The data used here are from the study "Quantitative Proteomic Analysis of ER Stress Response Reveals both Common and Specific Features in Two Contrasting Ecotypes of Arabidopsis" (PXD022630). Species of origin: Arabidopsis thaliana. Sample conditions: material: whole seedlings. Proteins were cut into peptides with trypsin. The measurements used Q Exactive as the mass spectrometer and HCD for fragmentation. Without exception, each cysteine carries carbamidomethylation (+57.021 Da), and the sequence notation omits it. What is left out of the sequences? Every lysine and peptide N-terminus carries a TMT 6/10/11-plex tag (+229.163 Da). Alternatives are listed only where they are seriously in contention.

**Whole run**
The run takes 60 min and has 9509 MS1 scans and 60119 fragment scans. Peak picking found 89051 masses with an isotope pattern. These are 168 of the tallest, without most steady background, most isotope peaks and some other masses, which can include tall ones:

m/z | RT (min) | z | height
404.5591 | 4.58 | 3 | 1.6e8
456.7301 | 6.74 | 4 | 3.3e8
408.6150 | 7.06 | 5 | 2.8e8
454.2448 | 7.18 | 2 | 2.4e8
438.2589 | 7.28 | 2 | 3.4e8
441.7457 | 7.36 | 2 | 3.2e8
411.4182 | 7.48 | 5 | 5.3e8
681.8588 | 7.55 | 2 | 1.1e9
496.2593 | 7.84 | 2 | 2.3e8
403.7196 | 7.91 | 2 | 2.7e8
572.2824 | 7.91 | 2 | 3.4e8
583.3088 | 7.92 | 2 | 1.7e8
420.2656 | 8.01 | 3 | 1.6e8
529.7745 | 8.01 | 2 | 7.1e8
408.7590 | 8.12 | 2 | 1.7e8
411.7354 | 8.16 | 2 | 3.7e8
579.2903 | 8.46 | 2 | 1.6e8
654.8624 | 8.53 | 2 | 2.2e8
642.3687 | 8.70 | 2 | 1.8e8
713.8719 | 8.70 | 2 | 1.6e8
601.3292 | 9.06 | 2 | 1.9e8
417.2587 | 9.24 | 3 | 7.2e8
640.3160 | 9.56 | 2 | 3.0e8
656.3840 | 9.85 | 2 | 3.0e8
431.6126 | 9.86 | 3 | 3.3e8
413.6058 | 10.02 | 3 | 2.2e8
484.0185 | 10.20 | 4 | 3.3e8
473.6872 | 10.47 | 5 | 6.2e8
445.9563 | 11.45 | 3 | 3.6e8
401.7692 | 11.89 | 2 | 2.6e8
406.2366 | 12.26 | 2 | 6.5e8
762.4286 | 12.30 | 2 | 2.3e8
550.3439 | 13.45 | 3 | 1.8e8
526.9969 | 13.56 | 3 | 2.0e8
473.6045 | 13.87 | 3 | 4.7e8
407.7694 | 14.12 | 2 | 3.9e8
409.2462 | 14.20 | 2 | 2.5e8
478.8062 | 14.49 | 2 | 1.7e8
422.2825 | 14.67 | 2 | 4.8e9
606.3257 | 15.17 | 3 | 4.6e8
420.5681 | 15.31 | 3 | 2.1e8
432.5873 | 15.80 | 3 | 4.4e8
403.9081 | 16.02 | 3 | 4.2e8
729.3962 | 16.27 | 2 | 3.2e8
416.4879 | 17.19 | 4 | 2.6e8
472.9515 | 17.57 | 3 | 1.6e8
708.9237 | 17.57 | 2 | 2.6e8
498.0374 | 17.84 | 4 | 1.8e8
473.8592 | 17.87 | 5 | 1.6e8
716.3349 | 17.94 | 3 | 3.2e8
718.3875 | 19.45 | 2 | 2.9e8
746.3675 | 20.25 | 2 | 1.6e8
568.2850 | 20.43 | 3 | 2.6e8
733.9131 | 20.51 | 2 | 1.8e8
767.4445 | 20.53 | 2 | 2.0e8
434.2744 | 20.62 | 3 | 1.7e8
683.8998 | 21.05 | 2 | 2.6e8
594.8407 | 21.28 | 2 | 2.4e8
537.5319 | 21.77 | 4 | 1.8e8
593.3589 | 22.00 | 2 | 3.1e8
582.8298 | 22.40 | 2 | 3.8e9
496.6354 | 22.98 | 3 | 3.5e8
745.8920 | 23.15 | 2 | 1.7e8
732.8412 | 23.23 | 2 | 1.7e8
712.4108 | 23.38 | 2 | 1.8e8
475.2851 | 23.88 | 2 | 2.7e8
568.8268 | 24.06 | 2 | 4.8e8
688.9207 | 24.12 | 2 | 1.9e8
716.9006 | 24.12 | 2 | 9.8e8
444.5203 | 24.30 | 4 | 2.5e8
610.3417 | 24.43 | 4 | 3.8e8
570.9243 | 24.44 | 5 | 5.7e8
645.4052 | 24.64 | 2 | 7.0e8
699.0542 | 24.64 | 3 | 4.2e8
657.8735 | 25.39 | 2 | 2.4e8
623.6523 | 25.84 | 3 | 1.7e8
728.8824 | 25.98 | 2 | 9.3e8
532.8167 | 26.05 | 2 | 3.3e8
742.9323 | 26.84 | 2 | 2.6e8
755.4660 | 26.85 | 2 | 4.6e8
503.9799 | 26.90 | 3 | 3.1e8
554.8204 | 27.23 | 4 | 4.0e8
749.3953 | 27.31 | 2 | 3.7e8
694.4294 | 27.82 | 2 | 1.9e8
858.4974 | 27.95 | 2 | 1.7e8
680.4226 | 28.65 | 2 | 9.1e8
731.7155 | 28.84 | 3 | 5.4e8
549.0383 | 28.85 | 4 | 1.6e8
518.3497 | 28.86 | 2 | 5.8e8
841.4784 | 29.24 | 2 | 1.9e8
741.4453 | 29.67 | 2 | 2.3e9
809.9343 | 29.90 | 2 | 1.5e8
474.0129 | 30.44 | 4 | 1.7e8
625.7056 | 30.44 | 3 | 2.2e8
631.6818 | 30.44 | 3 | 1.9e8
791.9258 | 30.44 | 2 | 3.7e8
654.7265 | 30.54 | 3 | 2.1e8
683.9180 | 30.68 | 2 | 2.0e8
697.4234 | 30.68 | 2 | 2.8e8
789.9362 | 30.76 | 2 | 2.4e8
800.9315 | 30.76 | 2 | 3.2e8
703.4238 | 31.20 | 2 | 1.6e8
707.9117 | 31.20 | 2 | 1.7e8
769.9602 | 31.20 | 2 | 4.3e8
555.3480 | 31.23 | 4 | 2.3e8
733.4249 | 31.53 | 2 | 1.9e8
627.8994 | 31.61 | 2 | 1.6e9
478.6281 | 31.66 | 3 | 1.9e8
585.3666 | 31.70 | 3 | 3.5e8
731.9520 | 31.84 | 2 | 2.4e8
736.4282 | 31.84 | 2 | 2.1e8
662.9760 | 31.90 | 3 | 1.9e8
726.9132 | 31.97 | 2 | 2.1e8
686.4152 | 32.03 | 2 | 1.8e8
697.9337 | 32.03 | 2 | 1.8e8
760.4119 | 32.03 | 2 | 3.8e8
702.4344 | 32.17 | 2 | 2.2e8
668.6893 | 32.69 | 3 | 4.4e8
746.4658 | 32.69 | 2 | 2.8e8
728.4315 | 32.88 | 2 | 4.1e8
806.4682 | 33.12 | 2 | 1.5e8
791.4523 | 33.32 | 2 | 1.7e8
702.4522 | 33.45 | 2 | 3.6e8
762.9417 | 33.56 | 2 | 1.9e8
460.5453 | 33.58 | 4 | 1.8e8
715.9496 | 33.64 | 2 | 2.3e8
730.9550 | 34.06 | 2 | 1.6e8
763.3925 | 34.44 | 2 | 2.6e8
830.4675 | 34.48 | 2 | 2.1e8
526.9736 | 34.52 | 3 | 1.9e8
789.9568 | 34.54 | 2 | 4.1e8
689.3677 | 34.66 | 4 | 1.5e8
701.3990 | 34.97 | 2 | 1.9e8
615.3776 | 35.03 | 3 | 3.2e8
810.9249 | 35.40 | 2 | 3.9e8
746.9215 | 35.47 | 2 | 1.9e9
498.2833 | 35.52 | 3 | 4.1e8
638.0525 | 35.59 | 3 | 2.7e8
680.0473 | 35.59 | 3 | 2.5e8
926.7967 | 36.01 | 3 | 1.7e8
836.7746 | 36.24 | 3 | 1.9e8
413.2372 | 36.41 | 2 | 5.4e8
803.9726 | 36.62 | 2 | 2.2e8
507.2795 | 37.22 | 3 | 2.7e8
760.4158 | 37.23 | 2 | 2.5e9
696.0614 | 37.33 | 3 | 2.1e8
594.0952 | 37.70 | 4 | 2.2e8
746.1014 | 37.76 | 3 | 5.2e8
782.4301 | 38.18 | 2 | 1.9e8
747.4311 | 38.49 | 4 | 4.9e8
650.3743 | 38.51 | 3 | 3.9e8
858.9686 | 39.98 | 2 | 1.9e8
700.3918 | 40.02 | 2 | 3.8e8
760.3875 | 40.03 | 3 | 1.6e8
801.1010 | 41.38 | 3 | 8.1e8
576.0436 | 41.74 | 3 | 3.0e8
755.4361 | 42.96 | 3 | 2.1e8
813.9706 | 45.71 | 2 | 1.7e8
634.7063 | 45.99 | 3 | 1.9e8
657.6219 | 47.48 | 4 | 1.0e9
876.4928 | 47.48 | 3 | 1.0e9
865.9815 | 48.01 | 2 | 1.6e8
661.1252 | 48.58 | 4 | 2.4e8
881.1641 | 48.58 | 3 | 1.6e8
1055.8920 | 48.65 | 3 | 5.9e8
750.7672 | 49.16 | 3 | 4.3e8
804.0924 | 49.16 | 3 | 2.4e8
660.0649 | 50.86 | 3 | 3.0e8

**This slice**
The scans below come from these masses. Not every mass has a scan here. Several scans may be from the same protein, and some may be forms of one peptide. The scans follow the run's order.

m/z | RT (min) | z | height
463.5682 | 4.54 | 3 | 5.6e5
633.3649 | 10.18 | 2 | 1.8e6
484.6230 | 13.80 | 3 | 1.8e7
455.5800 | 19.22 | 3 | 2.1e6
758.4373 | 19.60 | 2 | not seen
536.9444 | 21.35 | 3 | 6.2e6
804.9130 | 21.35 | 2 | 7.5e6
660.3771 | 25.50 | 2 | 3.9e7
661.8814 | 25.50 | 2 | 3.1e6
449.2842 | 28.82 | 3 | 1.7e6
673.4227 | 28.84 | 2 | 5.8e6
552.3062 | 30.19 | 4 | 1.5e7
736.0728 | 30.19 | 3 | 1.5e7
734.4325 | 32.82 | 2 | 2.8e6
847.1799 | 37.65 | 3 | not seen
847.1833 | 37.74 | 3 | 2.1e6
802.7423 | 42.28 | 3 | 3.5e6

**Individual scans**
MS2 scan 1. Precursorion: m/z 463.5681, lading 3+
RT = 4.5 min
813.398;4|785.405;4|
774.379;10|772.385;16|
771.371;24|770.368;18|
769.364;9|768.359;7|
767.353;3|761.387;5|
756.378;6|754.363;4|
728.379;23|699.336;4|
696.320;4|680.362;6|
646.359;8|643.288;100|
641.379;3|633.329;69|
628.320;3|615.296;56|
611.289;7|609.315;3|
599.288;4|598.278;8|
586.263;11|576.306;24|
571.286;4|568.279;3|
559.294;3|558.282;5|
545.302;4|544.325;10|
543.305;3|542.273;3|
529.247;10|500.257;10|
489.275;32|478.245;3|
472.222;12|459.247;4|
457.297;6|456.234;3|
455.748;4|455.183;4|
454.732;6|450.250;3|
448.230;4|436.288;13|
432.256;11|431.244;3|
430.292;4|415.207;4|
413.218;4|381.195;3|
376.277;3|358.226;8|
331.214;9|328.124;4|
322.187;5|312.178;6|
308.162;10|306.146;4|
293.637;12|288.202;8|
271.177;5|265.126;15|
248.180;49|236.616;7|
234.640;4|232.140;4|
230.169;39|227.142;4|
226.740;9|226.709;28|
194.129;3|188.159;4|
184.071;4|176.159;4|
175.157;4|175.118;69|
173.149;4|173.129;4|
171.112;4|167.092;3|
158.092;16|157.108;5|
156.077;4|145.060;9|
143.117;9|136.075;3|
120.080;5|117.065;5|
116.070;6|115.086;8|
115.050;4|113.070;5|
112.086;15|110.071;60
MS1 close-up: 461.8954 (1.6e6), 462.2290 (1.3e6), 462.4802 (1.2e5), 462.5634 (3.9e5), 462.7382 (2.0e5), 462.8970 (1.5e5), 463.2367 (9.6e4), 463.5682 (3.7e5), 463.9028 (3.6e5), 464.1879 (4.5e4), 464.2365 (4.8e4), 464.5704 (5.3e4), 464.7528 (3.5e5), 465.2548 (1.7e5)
Explained peaks:
175.118,y1
110.071,imm. H
230.169,whole tag
158.092,y1-NH3
112.086,imm. R-NH3
500.257,y4
331.214,b1
646.359,b4
611.289,y5-NH3
312.178,y2
761.387,b5
157.108,y1-H2O
413.218,y3
430.292,b2
599.288,b9-NH3²⁺
306.146,y5-NH3²⁺
628.320,y5
Best match: TVTDDQSTHR
Match confidence: strong, 95%
From: THO complex subunit 2 (THO2, F4IAT2)

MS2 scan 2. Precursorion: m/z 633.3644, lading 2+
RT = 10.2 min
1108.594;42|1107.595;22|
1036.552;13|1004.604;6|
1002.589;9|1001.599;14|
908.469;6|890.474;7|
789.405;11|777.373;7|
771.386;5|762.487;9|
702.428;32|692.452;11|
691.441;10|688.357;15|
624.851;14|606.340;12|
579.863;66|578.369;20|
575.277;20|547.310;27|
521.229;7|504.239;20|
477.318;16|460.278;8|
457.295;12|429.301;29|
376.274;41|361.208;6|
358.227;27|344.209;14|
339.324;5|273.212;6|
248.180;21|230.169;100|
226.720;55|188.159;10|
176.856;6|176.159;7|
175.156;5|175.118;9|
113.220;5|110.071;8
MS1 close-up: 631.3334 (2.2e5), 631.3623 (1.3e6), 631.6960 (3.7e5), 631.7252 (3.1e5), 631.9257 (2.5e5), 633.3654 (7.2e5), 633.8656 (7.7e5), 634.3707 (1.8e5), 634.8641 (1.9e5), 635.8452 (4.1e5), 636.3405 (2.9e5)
Explained peaks:
230.169,whole tag
376.274,y1
575.277,b3
504.239,b2
578.369,y3
477.318,y2
688.357,b4
344.209,b1
624.851,prec-NH3²⁺
789.405,b5
691.441,y4
762.487,y5
771.386,b5-H2O
Best match: NCALTTK
Match confidence: very strong, 99%
From: Vesicle transport protein (At5g23550, A0A178UHA4)

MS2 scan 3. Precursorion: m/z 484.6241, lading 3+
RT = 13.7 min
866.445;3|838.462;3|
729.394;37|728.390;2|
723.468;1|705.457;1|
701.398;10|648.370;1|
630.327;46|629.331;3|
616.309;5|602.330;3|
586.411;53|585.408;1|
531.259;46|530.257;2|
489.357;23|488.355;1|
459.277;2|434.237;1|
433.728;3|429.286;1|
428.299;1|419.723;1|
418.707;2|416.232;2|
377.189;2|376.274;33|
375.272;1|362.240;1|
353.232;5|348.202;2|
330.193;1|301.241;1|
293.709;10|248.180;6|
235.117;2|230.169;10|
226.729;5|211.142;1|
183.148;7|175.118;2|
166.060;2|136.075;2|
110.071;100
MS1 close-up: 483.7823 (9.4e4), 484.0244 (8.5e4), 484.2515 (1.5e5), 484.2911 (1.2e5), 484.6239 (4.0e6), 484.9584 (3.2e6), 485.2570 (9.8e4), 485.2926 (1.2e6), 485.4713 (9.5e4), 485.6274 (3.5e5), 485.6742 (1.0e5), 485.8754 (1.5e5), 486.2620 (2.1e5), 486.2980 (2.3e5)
Explained peaks:
110.071,imm. H
586.411,y3
630.327,b4
531.259,b3
729.394,b5
376.274,y1
489.357,y2
230.169,whole tag
701.398,a5
293.709,y3²⁺
183.148,internal PL-CO
602.330,a4
866.445,b6
838.462,a6
433.728,b6²⁺
235.117,internal HP
416.232,b2
348.202,internal HPL
723.468,y4
211.142,internal PL
434.237,b6²⁺+i
705.457,y4-H2O
362.240,y4²⁺
Best match: GEDVVHPLK
Match confidence: very strong, 99%
From: Chaperone protein dnaJ 2 (ATJ2, P42825) (or a close relative)

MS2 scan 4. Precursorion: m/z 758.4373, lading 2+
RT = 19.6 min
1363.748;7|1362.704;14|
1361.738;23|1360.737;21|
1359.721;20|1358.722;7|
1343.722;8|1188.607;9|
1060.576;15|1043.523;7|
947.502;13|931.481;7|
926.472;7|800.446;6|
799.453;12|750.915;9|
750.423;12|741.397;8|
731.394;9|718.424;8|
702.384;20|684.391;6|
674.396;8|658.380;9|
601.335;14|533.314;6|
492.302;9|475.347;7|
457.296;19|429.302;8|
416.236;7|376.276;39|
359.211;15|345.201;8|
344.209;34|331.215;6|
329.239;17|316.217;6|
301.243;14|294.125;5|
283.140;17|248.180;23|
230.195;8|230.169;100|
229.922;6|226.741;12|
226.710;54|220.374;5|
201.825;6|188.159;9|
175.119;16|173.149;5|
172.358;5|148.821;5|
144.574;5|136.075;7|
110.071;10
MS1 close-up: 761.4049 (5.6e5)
Explained peaks: no assignments
Best match: unidentified

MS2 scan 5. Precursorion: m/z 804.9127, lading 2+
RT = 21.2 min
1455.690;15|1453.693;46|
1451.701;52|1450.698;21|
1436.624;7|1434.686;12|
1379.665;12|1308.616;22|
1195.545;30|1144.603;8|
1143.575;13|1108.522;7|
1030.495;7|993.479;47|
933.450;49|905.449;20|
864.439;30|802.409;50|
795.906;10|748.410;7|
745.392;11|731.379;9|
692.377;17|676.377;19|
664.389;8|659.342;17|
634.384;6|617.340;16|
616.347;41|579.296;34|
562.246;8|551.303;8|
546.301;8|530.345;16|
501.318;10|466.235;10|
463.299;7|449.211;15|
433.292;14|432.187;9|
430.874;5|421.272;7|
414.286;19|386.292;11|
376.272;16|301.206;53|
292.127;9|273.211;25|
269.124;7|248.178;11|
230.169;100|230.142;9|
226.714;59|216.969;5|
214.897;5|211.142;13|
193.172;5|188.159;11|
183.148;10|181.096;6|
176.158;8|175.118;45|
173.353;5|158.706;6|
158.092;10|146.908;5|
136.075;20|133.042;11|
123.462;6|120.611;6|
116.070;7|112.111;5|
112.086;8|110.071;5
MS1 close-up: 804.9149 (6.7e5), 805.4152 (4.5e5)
Explained peaks:
230.169,whole tag
301.206,b1
802.409,b6
933.450,b7
993.479,y8
175.118,y1
616.347,b4
864.439,y7
1195.545,y10
273.211,a1
1308.616,y11
905.449,a7
136.075,imm. Y
676.377,y5
414.286,b2
659.342,y5-NH3
617.340,b4+i
449.211,y3-NH3
211.142,internal PI
1143.575,b9
1434.686,b11
745.392,b5
386.292,a2
158.092,y1-NH3
795.906,prec-H2O²⁺
183.148,internal PI-CO
466.235,y3
501.318,b3
292.127,internal YQ
112.086,imm. R-NH3
1030.495,b8
1108.522,y9
Best match: AISDEGMPIYQR
Match confidence: very strong, 99%
From: Chaperone protein dnaJ 2 (ATJ2, P42825) (or a close relative)

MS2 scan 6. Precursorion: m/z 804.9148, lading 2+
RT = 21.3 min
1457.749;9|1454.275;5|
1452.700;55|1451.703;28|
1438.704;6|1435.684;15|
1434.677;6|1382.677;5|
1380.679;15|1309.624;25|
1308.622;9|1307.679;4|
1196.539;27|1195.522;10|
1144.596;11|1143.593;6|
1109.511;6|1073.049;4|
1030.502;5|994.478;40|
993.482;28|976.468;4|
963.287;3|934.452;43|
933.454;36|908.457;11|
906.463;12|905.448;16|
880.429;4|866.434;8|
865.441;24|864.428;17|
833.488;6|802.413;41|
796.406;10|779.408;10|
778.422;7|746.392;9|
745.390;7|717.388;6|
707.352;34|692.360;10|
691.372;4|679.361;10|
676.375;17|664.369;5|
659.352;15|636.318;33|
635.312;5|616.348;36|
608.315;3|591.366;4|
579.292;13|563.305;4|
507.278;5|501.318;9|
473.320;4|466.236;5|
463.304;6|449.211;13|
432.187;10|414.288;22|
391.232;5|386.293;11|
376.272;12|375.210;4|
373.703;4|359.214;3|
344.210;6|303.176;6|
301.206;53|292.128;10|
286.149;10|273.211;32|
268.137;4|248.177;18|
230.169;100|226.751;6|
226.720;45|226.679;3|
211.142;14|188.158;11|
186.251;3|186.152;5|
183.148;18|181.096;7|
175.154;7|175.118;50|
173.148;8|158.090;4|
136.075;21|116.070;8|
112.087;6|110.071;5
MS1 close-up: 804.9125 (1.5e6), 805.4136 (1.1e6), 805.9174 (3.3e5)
The same precursor as scan 5 and at about the same time. Recurring here: that scan's b11, y1, y3, y5, y7, y8, y10 and y11.
Explained peaks:
230.169,whole tag
301.206,b1
175.118,y1
802.413,b6
933.454,b7
616.348,b4
273.211,a1
993.482,y8
414.288,b2
136.075,imm. Y
864.428,y7
676.375,y5
905.448,a7
659.352,y5-NH3
449.211,y3-NH3
906.463,a7+i
386.293,a2
796.406,prec-NH3²⁺
1195.522,y10
286.149,y2-NH3
501.318,b3
1308.622,y11
745.390,b5
112.087,imm. R-NH3
1143.593,b9
717.388,a5
303.176,y2
1434.677,b11
1030.502,b8
466.236,y3
473.320,a3
976.468,y8-NH3
158.090,y1-NH3
Best match: AISDEGMPIYQR
Match confidence: very strong, 99%
From: Chaperone protein dnaJ 2 (ATJ2, P42825) (or a close relative)

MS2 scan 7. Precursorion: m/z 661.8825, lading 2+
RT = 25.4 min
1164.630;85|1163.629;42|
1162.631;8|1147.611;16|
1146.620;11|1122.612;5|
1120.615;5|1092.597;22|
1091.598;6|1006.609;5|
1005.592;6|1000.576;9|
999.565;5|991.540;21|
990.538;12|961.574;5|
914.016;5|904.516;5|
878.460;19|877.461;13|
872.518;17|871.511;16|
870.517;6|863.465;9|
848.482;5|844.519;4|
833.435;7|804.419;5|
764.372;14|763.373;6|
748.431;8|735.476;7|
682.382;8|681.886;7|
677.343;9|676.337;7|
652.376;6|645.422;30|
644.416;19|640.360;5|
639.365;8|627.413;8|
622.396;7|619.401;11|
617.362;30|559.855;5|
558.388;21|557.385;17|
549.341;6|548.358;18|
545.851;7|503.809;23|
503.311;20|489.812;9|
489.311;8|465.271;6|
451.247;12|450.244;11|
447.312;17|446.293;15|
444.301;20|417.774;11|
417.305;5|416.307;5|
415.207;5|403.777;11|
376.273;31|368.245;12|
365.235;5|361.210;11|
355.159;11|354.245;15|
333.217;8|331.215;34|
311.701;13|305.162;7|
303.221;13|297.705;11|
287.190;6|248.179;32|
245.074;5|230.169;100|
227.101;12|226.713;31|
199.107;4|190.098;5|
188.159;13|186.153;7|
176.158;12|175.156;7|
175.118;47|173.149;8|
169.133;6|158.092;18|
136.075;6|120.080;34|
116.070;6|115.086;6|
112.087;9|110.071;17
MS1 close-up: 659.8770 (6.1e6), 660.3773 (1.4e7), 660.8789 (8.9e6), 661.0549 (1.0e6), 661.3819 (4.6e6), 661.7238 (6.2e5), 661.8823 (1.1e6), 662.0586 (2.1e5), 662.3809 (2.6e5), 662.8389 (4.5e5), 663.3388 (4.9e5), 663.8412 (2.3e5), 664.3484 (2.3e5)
Explained peaks:
230.169,whole tag
175.118,y1
120.080,imm. F
331.215,b1
645.422,b4+i
558.388,b3+i
444.301,b2
644.416,b4
158.092,y1-NH3
557.385,b3
872.518,b6+2i
871.511,b6+i
764.372,y6+i
303.221,a1
450.244,y3
677.343,y5+i
112.087,imm. R-NH3
676.337,y5
305.162,y2-NH3
870.517,b6
763.373,y6
416.307,a2
Best match: TILSPEQFR at M+3
Match confidence: very strong, 99%
From: a variant or close relative of Peptide methionine sulfoxide reductase B2, chloroplastic (MSRB2, Q9C5C8)

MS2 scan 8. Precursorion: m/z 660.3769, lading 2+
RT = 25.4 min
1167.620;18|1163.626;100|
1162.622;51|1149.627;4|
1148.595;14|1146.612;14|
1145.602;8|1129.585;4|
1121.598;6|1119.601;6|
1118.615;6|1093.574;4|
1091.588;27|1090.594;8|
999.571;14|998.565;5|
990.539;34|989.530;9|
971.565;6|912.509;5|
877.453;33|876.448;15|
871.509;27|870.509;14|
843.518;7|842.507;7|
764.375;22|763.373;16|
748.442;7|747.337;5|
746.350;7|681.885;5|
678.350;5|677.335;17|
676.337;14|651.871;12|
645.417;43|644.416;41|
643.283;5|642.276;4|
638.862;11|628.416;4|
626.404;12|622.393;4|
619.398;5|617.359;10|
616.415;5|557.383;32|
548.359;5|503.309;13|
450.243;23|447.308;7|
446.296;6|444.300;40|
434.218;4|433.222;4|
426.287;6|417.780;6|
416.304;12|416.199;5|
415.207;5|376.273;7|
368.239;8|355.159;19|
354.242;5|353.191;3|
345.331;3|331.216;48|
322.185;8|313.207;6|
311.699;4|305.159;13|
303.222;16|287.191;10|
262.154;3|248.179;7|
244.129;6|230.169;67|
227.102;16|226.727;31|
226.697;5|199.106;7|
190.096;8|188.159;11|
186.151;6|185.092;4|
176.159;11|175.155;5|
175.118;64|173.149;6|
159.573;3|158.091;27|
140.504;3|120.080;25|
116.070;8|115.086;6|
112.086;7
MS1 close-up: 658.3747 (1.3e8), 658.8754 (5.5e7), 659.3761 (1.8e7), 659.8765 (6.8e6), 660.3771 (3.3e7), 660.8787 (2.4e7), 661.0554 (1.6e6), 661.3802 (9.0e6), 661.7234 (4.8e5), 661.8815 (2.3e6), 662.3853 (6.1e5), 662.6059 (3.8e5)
Explained peaks:
230.169,whole tag
175.118,y1
331.216,b1
644.416,b4
444.300,b2
557.383,b3
158.091,y1-NH3
120.080,imm. F
450.243,y3
355.159,internal PEQ
763.373,y6
303.222,a1
876.448,y7
676.337,y5
870.509,b6
305.159,y2-NH3
626.404,b4-H2O
416.304,a2
989.530,y8
322.185,y2
112.086,imm. R-NH3
746.350,y6-NH3
842.507,a6
426.287,b2-H2O
616.415,a4
998.565,b7
433.222,y3-NH3
Best match: TILSPEQFR
Match confidence: very strong, 99%
From: a variant or close relative of Peptide methionine sulfoxide reductase B2, chloroplastic (MSRB2, Q9C5C8)

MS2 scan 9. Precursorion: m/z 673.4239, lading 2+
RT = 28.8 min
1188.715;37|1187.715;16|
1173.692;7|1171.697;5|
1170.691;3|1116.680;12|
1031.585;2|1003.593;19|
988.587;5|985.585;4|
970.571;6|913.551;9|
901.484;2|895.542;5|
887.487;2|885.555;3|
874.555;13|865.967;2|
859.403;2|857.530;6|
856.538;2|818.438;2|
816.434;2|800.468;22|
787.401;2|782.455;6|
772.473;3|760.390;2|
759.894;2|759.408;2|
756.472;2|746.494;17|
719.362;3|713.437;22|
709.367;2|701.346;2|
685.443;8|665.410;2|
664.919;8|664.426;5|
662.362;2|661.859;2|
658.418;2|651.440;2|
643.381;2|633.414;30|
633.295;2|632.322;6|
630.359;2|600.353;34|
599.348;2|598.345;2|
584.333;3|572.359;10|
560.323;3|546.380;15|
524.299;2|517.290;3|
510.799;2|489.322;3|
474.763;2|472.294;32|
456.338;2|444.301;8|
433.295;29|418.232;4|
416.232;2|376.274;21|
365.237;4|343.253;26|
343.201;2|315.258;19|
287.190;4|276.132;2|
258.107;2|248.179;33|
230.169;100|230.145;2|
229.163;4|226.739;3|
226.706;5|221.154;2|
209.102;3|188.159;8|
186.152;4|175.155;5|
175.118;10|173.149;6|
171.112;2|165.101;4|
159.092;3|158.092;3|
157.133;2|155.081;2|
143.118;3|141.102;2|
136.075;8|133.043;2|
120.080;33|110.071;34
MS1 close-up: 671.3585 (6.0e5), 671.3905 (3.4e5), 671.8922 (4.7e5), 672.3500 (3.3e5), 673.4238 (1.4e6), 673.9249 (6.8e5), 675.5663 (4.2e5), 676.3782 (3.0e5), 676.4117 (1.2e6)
Explained peaks:
230.169,whole tag
600.353,b3
472.294,b2
633.414,y4
433.295,y2
343.253,b1
800.468,b5
713.437,b4
376.274,y1
1003.593,y7
315.258,a1
746.494,y5
546.380,y3
874.555,y6
572.359,a3
913.551,b6
444.301,a2
685.443,a4
970.571,b7
782.455,b5-H2O
857.530,y6-NH3
895.542,b6-H2O
985.585,y7-H2O
365.237,y5-NH3²⁺
885.555,a6
143.118,internal LG-CO
772.473,a5
856.538,y6-H2O
258.107,internal EQ
171.112,internal LG
Best match: LEQLSLGK
Match confidence: very strong, 99%
From: DUF7906 domain-containing protein (AXX17_At5g57430, A0A178UTU7)

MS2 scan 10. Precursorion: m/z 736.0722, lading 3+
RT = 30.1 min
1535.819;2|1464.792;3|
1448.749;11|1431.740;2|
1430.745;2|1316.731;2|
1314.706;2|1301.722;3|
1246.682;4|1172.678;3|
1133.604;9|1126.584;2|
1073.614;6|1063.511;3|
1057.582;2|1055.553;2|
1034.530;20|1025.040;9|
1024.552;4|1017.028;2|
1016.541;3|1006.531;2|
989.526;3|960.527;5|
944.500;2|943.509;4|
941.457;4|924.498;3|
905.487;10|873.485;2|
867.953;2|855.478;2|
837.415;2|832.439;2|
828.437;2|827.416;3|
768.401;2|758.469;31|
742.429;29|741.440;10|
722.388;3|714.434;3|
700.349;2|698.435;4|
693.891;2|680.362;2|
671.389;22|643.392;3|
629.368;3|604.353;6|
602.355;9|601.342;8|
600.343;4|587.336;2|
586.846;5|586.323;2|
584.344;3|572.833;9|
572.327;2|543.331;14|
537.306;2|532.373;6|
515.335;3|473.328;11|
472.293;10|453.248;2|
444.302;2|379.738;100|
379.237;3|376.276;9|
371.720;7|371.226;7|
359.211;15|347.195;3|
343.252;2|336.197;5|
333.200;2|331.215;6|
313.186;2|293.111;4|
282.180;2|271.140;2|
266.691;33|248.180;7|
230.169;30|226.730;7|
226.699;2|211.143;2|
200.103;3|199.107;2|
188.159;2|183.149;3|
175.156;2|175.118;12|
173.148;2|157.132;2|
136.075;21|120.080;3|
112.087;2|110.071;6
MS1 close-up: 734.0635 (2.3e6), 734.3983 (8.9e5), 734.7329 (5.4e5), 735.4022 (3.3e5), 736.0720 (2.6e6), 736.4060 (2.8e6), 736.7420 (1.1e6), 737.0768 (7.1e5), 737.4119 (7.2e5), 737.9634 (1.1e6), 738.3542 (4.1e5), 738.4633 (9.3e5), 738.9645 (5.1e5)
Explained peaks:
379.738,y4²⁺
266.691,y2²⁺
758.469,y4
230.169,whole tag
742.429,b5
671.389,b4
136.075,imm. Y
1034.530,b7
359.211,b1
543.331,b3
175.118,y1
1448.749,b11
905.487,b6
741.440,y4-NH3
472.293,b2
1133.604,b8
371.226,y4-NH3²⁺
1073.614,y7
532.373,y2
331.215,y3²⁺
586.846,y8²⁺
960.527,y6
293.111,internal YE
943.509,y6-NH3
1246.682,b9
200.103,internal AQ
515.335,a3
643.392,a4
1464.792,y10
1016.541,b14²⁺
1301.722,y9
1172.678,y8
924.498,y14²⁺
714.434,a5
873.485,y5
1431.740,b11-H2O+i
867.953,y13²⁺
537.306,y7²⁺
855.478,y5-H2O
768.401,y11²⁺
1006.531,a7
832.439,y12²⁺
444.302,a2
313.186,internal LAQ
1430.745,b11-H2O
1535.819,y11
944.500,y6-NH3+i
1017.028,b14²⁺+i
112.087,imm. R-NH3
271.140,internal AQA
Best match: ELAQAYEVLSDPEKR
Match confidence: very strong, 99%
From: Chaperone protein dnaJ 2 (ATJ2, P42825) (or a close relative)

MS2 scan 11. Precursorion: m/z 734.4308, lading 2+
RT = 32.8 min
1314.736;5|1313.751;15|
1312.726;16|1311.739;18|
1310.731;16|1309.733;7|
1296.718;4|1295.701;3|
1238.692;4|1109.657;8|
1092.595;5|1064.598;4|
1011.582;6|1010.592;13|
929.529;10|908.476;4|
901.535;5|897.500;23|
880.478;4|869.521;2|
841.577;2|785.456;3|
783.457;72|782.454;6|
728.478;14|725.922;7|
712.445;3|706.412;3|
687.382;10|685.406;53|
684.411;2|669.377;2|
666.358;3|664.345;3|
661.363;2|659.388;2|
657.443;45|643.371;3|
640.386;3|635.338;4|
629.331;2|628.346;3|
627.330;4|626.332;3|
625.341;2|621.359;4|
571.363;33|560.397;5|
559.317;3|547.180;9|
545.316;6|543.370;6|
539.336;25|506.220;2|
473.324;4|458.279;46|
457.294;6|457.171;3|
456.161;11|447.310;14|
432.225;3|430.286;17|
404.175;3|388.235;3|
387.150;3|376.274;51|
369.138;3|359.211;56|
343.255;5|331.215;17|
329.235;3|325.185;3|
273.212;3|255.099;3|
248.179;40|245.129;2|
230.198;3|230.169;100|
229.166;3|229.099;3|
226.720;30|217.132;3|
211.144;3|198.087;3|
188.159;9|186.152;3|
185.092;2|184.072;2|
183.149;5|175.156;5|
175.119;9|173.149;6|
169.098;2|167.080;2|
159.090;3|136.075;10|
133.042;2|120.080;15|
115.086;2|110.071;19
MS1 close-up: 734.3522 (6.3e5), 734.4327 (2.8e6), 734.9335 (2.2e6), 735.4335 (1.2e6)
Explained peaks:
230.169,whole tag
783.457,y4
359.211,b1
685.406,b4
376.274,y1
458.279,b2
571.363,b3
539.336,y2
897.500,y5
331.215,a1
430.286,a2
120.080,imm. F
1010.592,y6
136.075,imm. Y
929.529,b6
1109.657,y7
725.922,prec-NH3²⁺
1011.582,y6+i
543.370,a3
782.454,b5
1092.595,b7
901.535,a6
1064.598,a7
880.478,y5-NH3
325.185,internal LNP
217.132,internal PF-CO
669.377,y3-NH3
245.129,internal PF
Best match: EVLNPFYK
Match confidence: very strong, 99%
From: DUF7906 domain-containing protein (AXX17_At5g57430, A0A178UTU7)

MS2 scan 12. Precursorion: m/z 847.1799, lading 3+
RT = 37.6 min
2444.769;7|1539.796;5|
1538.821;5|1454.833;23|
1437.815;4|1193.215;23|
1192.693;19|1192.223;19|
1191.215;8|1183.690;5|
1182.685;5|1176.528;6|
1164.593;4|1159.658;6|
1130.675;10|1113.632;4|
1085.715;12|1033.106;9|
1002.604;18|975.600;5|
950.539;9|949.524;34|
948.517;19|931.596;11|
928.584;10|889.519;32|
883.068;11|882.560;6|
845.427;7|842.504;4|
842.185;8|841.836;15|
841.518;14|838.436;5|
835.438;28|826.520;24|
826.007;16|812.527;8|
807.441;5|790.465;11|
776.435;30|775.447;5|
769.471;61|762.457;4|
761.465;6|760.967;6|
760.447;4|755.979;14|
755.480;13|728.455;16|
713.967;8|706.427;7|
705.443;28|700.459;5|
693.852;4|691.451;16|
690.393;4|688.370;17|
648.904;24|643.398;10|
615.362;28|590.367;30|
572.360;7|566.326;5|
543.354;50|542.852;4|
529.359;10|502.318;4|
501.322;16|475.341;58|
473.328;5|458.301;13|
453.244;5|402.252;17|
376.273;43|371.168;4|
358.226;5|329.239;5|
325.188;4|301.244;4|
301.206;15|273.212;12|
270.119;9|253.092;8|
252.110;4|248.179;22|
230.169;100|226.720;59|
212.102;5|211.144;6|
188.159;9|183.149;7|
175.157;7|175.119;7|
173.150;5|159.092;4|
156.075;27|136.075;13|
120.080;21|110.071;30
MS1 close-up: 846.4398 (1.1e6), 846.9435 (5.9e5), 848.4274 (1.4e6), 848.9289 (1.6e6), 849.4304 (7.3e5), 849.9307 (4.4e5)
Explained peaks:
230.169,whole tag
769.471,b10²⁺
475.341,y2
543.354,b6²⁺
376.273,y1
889.519,y6
776.435,y5
590.367,y3
615.362,b4
705.443,b9²⁺
648.904,b8²⁺
826.520,b11²⁺+i
1454.833,y11
1002.604,y7
688.370,y4-NH3
402.252,b2
728.455,b5
826.007,b11²⁺
501.322,b3
301.206,b1
841.518,prec-NH3³⁺
273.212,a1
1085.715,b6
883.068,b12²⁺+i
1130.675,y8
1033.106,b15²⁺
572.360,y3-H2O
761.465,b10-NH3²⁺+i
882.560,b12²⁺
760.967,b10-NH3²⁺
700.459,a5
212.102,internal PN
975.600,b14²⁺
453.244,internal PNLQ
566.326,internal PNLQI
473.328,a3
325.188,internal PNL
1437.815,y11-NH3
502.318,b3+i
1113.632,y8-NH3
Best match: ATVNIKPNLQIIADDVK
Match confidence: very strong, 99%
From: Protein ABCI7, chloroplastic (ABCI7, Q9LQK7)

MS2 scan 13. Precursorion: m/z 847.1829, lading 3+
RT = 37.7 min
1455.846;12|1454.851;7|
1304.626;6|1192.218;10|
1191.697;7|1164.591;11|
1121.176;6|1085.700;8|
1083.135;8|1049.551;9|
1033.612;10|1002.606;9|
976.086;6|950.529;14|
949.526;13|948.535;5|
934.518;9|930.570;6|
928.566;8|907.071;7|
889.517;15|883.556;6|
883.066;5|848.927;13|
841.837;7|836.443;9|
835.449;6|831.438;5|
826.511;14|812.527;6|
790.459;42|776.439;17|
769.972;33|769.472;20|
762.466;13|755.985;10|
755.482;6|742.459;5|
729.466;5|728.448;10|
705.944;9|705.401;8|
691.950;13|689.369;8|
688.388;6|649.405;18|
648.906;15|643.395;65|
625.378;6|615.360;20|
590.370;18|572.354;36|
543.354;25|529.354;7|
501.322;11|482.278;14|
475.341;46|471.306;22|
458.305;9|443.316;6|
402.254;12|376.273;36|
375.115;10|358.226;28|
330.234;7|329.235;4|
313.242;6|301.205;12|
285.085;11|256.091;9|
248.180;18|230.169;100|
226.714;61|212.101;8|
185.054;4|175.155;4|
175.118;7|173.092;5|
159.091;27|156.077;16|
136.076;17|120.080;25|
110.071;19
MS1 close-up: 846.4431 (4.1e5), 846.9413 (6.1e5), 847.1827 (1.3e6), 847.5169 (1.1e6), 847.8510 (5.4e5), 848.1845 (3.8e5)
The same precursor as scan 12 and at about the same time. The peaks in common include that scan's b10²⁺, y1, y2, y3, y5, y6, y7 and y11.
Explained peaks:
230.169,whole tag
475.341,y2
376.273,y1
572.354,y3-H2O
769.972,b10²⁺+i
543.354,b6²⁺
615.360,b4
769.472,b10²⁺
590.370,y3
649.405,b8²⁺+i
776.439,y5
648.906,b8²⁺
889.517,y6
301.205,b1
402.254,b2
501.322,b3
728.448,b5
1002.606,y7
705.401,y4
1085.700,b6
1454.851,y11
Best match: ATVNIKPNLQIIADDVK
Match confidence: very strong, 99%
From: Protein ABCI7, chloroplastic (ABCI7, Q9LQK7)

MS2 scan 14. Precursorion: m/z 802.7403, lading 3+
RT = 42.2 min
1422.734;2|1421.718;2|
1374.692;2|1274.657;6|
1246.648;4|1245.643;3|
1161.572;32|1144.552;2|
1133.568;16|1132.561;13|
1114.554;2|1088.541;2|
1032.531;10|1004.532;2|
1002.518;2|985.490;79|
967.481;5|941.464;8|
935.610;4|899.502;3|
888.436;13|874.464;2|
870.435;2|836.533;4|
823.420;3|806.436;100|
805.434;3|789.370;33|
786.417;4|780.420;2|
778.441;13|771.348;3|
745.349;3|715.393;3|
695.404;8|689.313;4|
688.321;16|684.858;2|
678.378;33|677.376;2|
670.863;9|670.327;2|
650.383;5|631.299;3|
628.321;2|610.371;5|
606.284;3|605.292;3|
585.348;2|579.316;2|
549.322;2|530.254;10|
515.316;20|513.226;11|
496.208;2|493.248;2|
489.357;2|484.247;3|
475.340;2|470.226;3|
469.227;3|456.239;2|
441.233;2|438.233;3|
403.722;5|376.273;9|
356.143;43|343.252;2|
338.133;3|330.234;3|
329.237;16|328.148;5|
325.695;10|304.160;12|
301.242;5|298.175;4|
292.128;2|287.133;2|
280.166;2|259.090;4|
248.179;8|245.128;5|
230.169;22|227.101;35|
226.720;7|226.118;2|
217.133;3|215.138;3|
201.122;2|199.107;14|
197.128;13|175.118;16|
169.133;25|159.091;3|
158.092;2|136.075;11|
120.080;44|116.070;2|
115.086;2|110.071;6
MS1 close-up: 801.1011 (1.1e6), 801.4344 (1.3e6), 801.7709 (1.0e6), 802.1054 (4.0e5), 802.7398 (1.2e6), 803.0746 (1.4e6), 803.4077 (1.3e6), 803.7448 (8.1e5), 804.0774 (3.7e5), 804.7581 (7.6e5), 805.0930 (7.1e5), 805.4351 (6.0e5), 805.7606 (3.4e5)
Explained peaks:
806.436,b4
985.490,y9
120.080,imm. F
356.143,internal PEE
227.101,internal PE
678.378,b3
789.370,y7
1161.572,b7
169.133,internal PV-CO
230.169,whole tag
515.316,b2
175.118,y1
1133.568,a7
688.321,y6
329.237,b1
199.107,internal TP
197.128,internal PV
778.441,a4
1132.561,y10
888.436,y8
304.160,y2
136.075,imm. Y
513.226,y4-NH3
1032.531,b6
530.254,y4
1274.657,b8
301.242,a1
967.481,y9-H2O
650.383,a3
245.128,internal FP
328.148,internal TPE
689.313,y6+i
259.090,internal EE
298.175,internal PVT
1246.648,a8
338.133,internal PEE-H2O
469.227,internal PEEI
159.091,imm. W
217.133,internal FP-CO
631.299,y5
484.247,y9-H2O²⁺
1245.643,y11
330.234,b1+i
226.118,internal QP
201.122,internal VT
158.092,y1-NH3
1144.552,b7-NH3
456.239,internal PVTGT
1004.532,a6
493.248,y9²⁺
292.128,internal YQ
1422.734,b9+i
1374.692,y12
1421.718,b9
287.133,y2-NH3
1114.554,y10-H2O
870.435,y8-H2O
280.166,internal PVT-H2O
Best match: VWYQPEEIFPVTGTPEER
Match confidence: very strong, 99%
From: Phosphorylase superfamily protein (At4g28940, F4JM51)

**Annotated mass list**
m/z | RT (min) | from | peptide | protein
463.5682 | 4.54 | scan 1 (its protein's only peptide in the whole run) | TVTDDQSTHR | THO2 (rests on one peptide)
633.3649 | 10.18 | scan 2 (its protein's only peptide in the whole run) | NCALTTK | Vesicle transport protein (A0A178UHA4) (rests on one peptide)
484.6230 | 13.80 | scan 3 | GEDVVHPLK | ATJ2 (or a close relative)
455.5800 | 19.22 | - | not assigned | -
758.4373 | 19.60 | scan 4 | not assigned | -
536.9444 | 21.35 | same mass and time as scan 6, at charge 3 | AISDEGMPIYQR | ATJ2 (or a close relative)
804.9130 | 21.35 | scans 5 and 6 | AISDEGMPIYQR | ATJ2 (or a close relative)
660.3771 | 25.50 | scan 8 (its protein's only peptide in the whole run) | TILSPEQFR | a variant or close relative of MSRB2 (rests on one peptide)
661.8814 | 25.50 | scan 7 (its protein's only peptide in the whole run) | TILSPEQFR at M+3 | a variant or close relative of MSRB2 (rests on one peptide)
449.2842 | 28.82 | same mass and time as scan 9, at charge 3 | LEQLSLGK | DUF7906 domain-containing protein (A0A178UTU7)
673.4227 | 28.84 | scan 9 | LEQLSLGK | DUF7906 domain-containing protein (A0A178UTU7)
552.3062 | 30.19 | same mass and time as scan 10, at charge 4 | ELAQAYEVLSDPEKR | ATJ2 (or a close relative)
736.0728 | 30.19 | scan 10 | ELAQAYEVLSDPEKR | ATJ2 (or a close relative)
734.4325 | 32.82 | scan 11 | EVLNPFYK | DUF7906 domain-containing protein (A0A178UTU7)
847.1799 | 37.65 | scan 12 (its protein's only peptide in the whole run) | ATVNIKPNLQIIADDVK | ABCI7 (rests on one peptide)
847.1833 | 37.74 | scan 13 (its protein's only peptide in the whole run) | ATVNIKPNLQIIADDVK | ABCI7 (rests on one peptide)
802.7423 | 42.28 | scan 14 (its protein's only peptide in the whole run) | VWYQPEEIFPVTGTPEER | Phosphorylase superfamily protein (F4JM51) (rests on one peptide)

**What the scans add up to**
- Scans 3, 5, 6 and 10: 3 peptides of Chaperone protein dnaJ 2 (ATJ2, P42825). These scans cover residues 54-68, 119-127 and 317-328 of its 419 residues. Each could also come from a close relative.
- Scans 9 and 11: 2 peptides of DUF7906 domain-containing protein (AXX17_At5g57430, A0A178UTU7). These scans cover residues 149-156 and 333-340 of its 945 residues.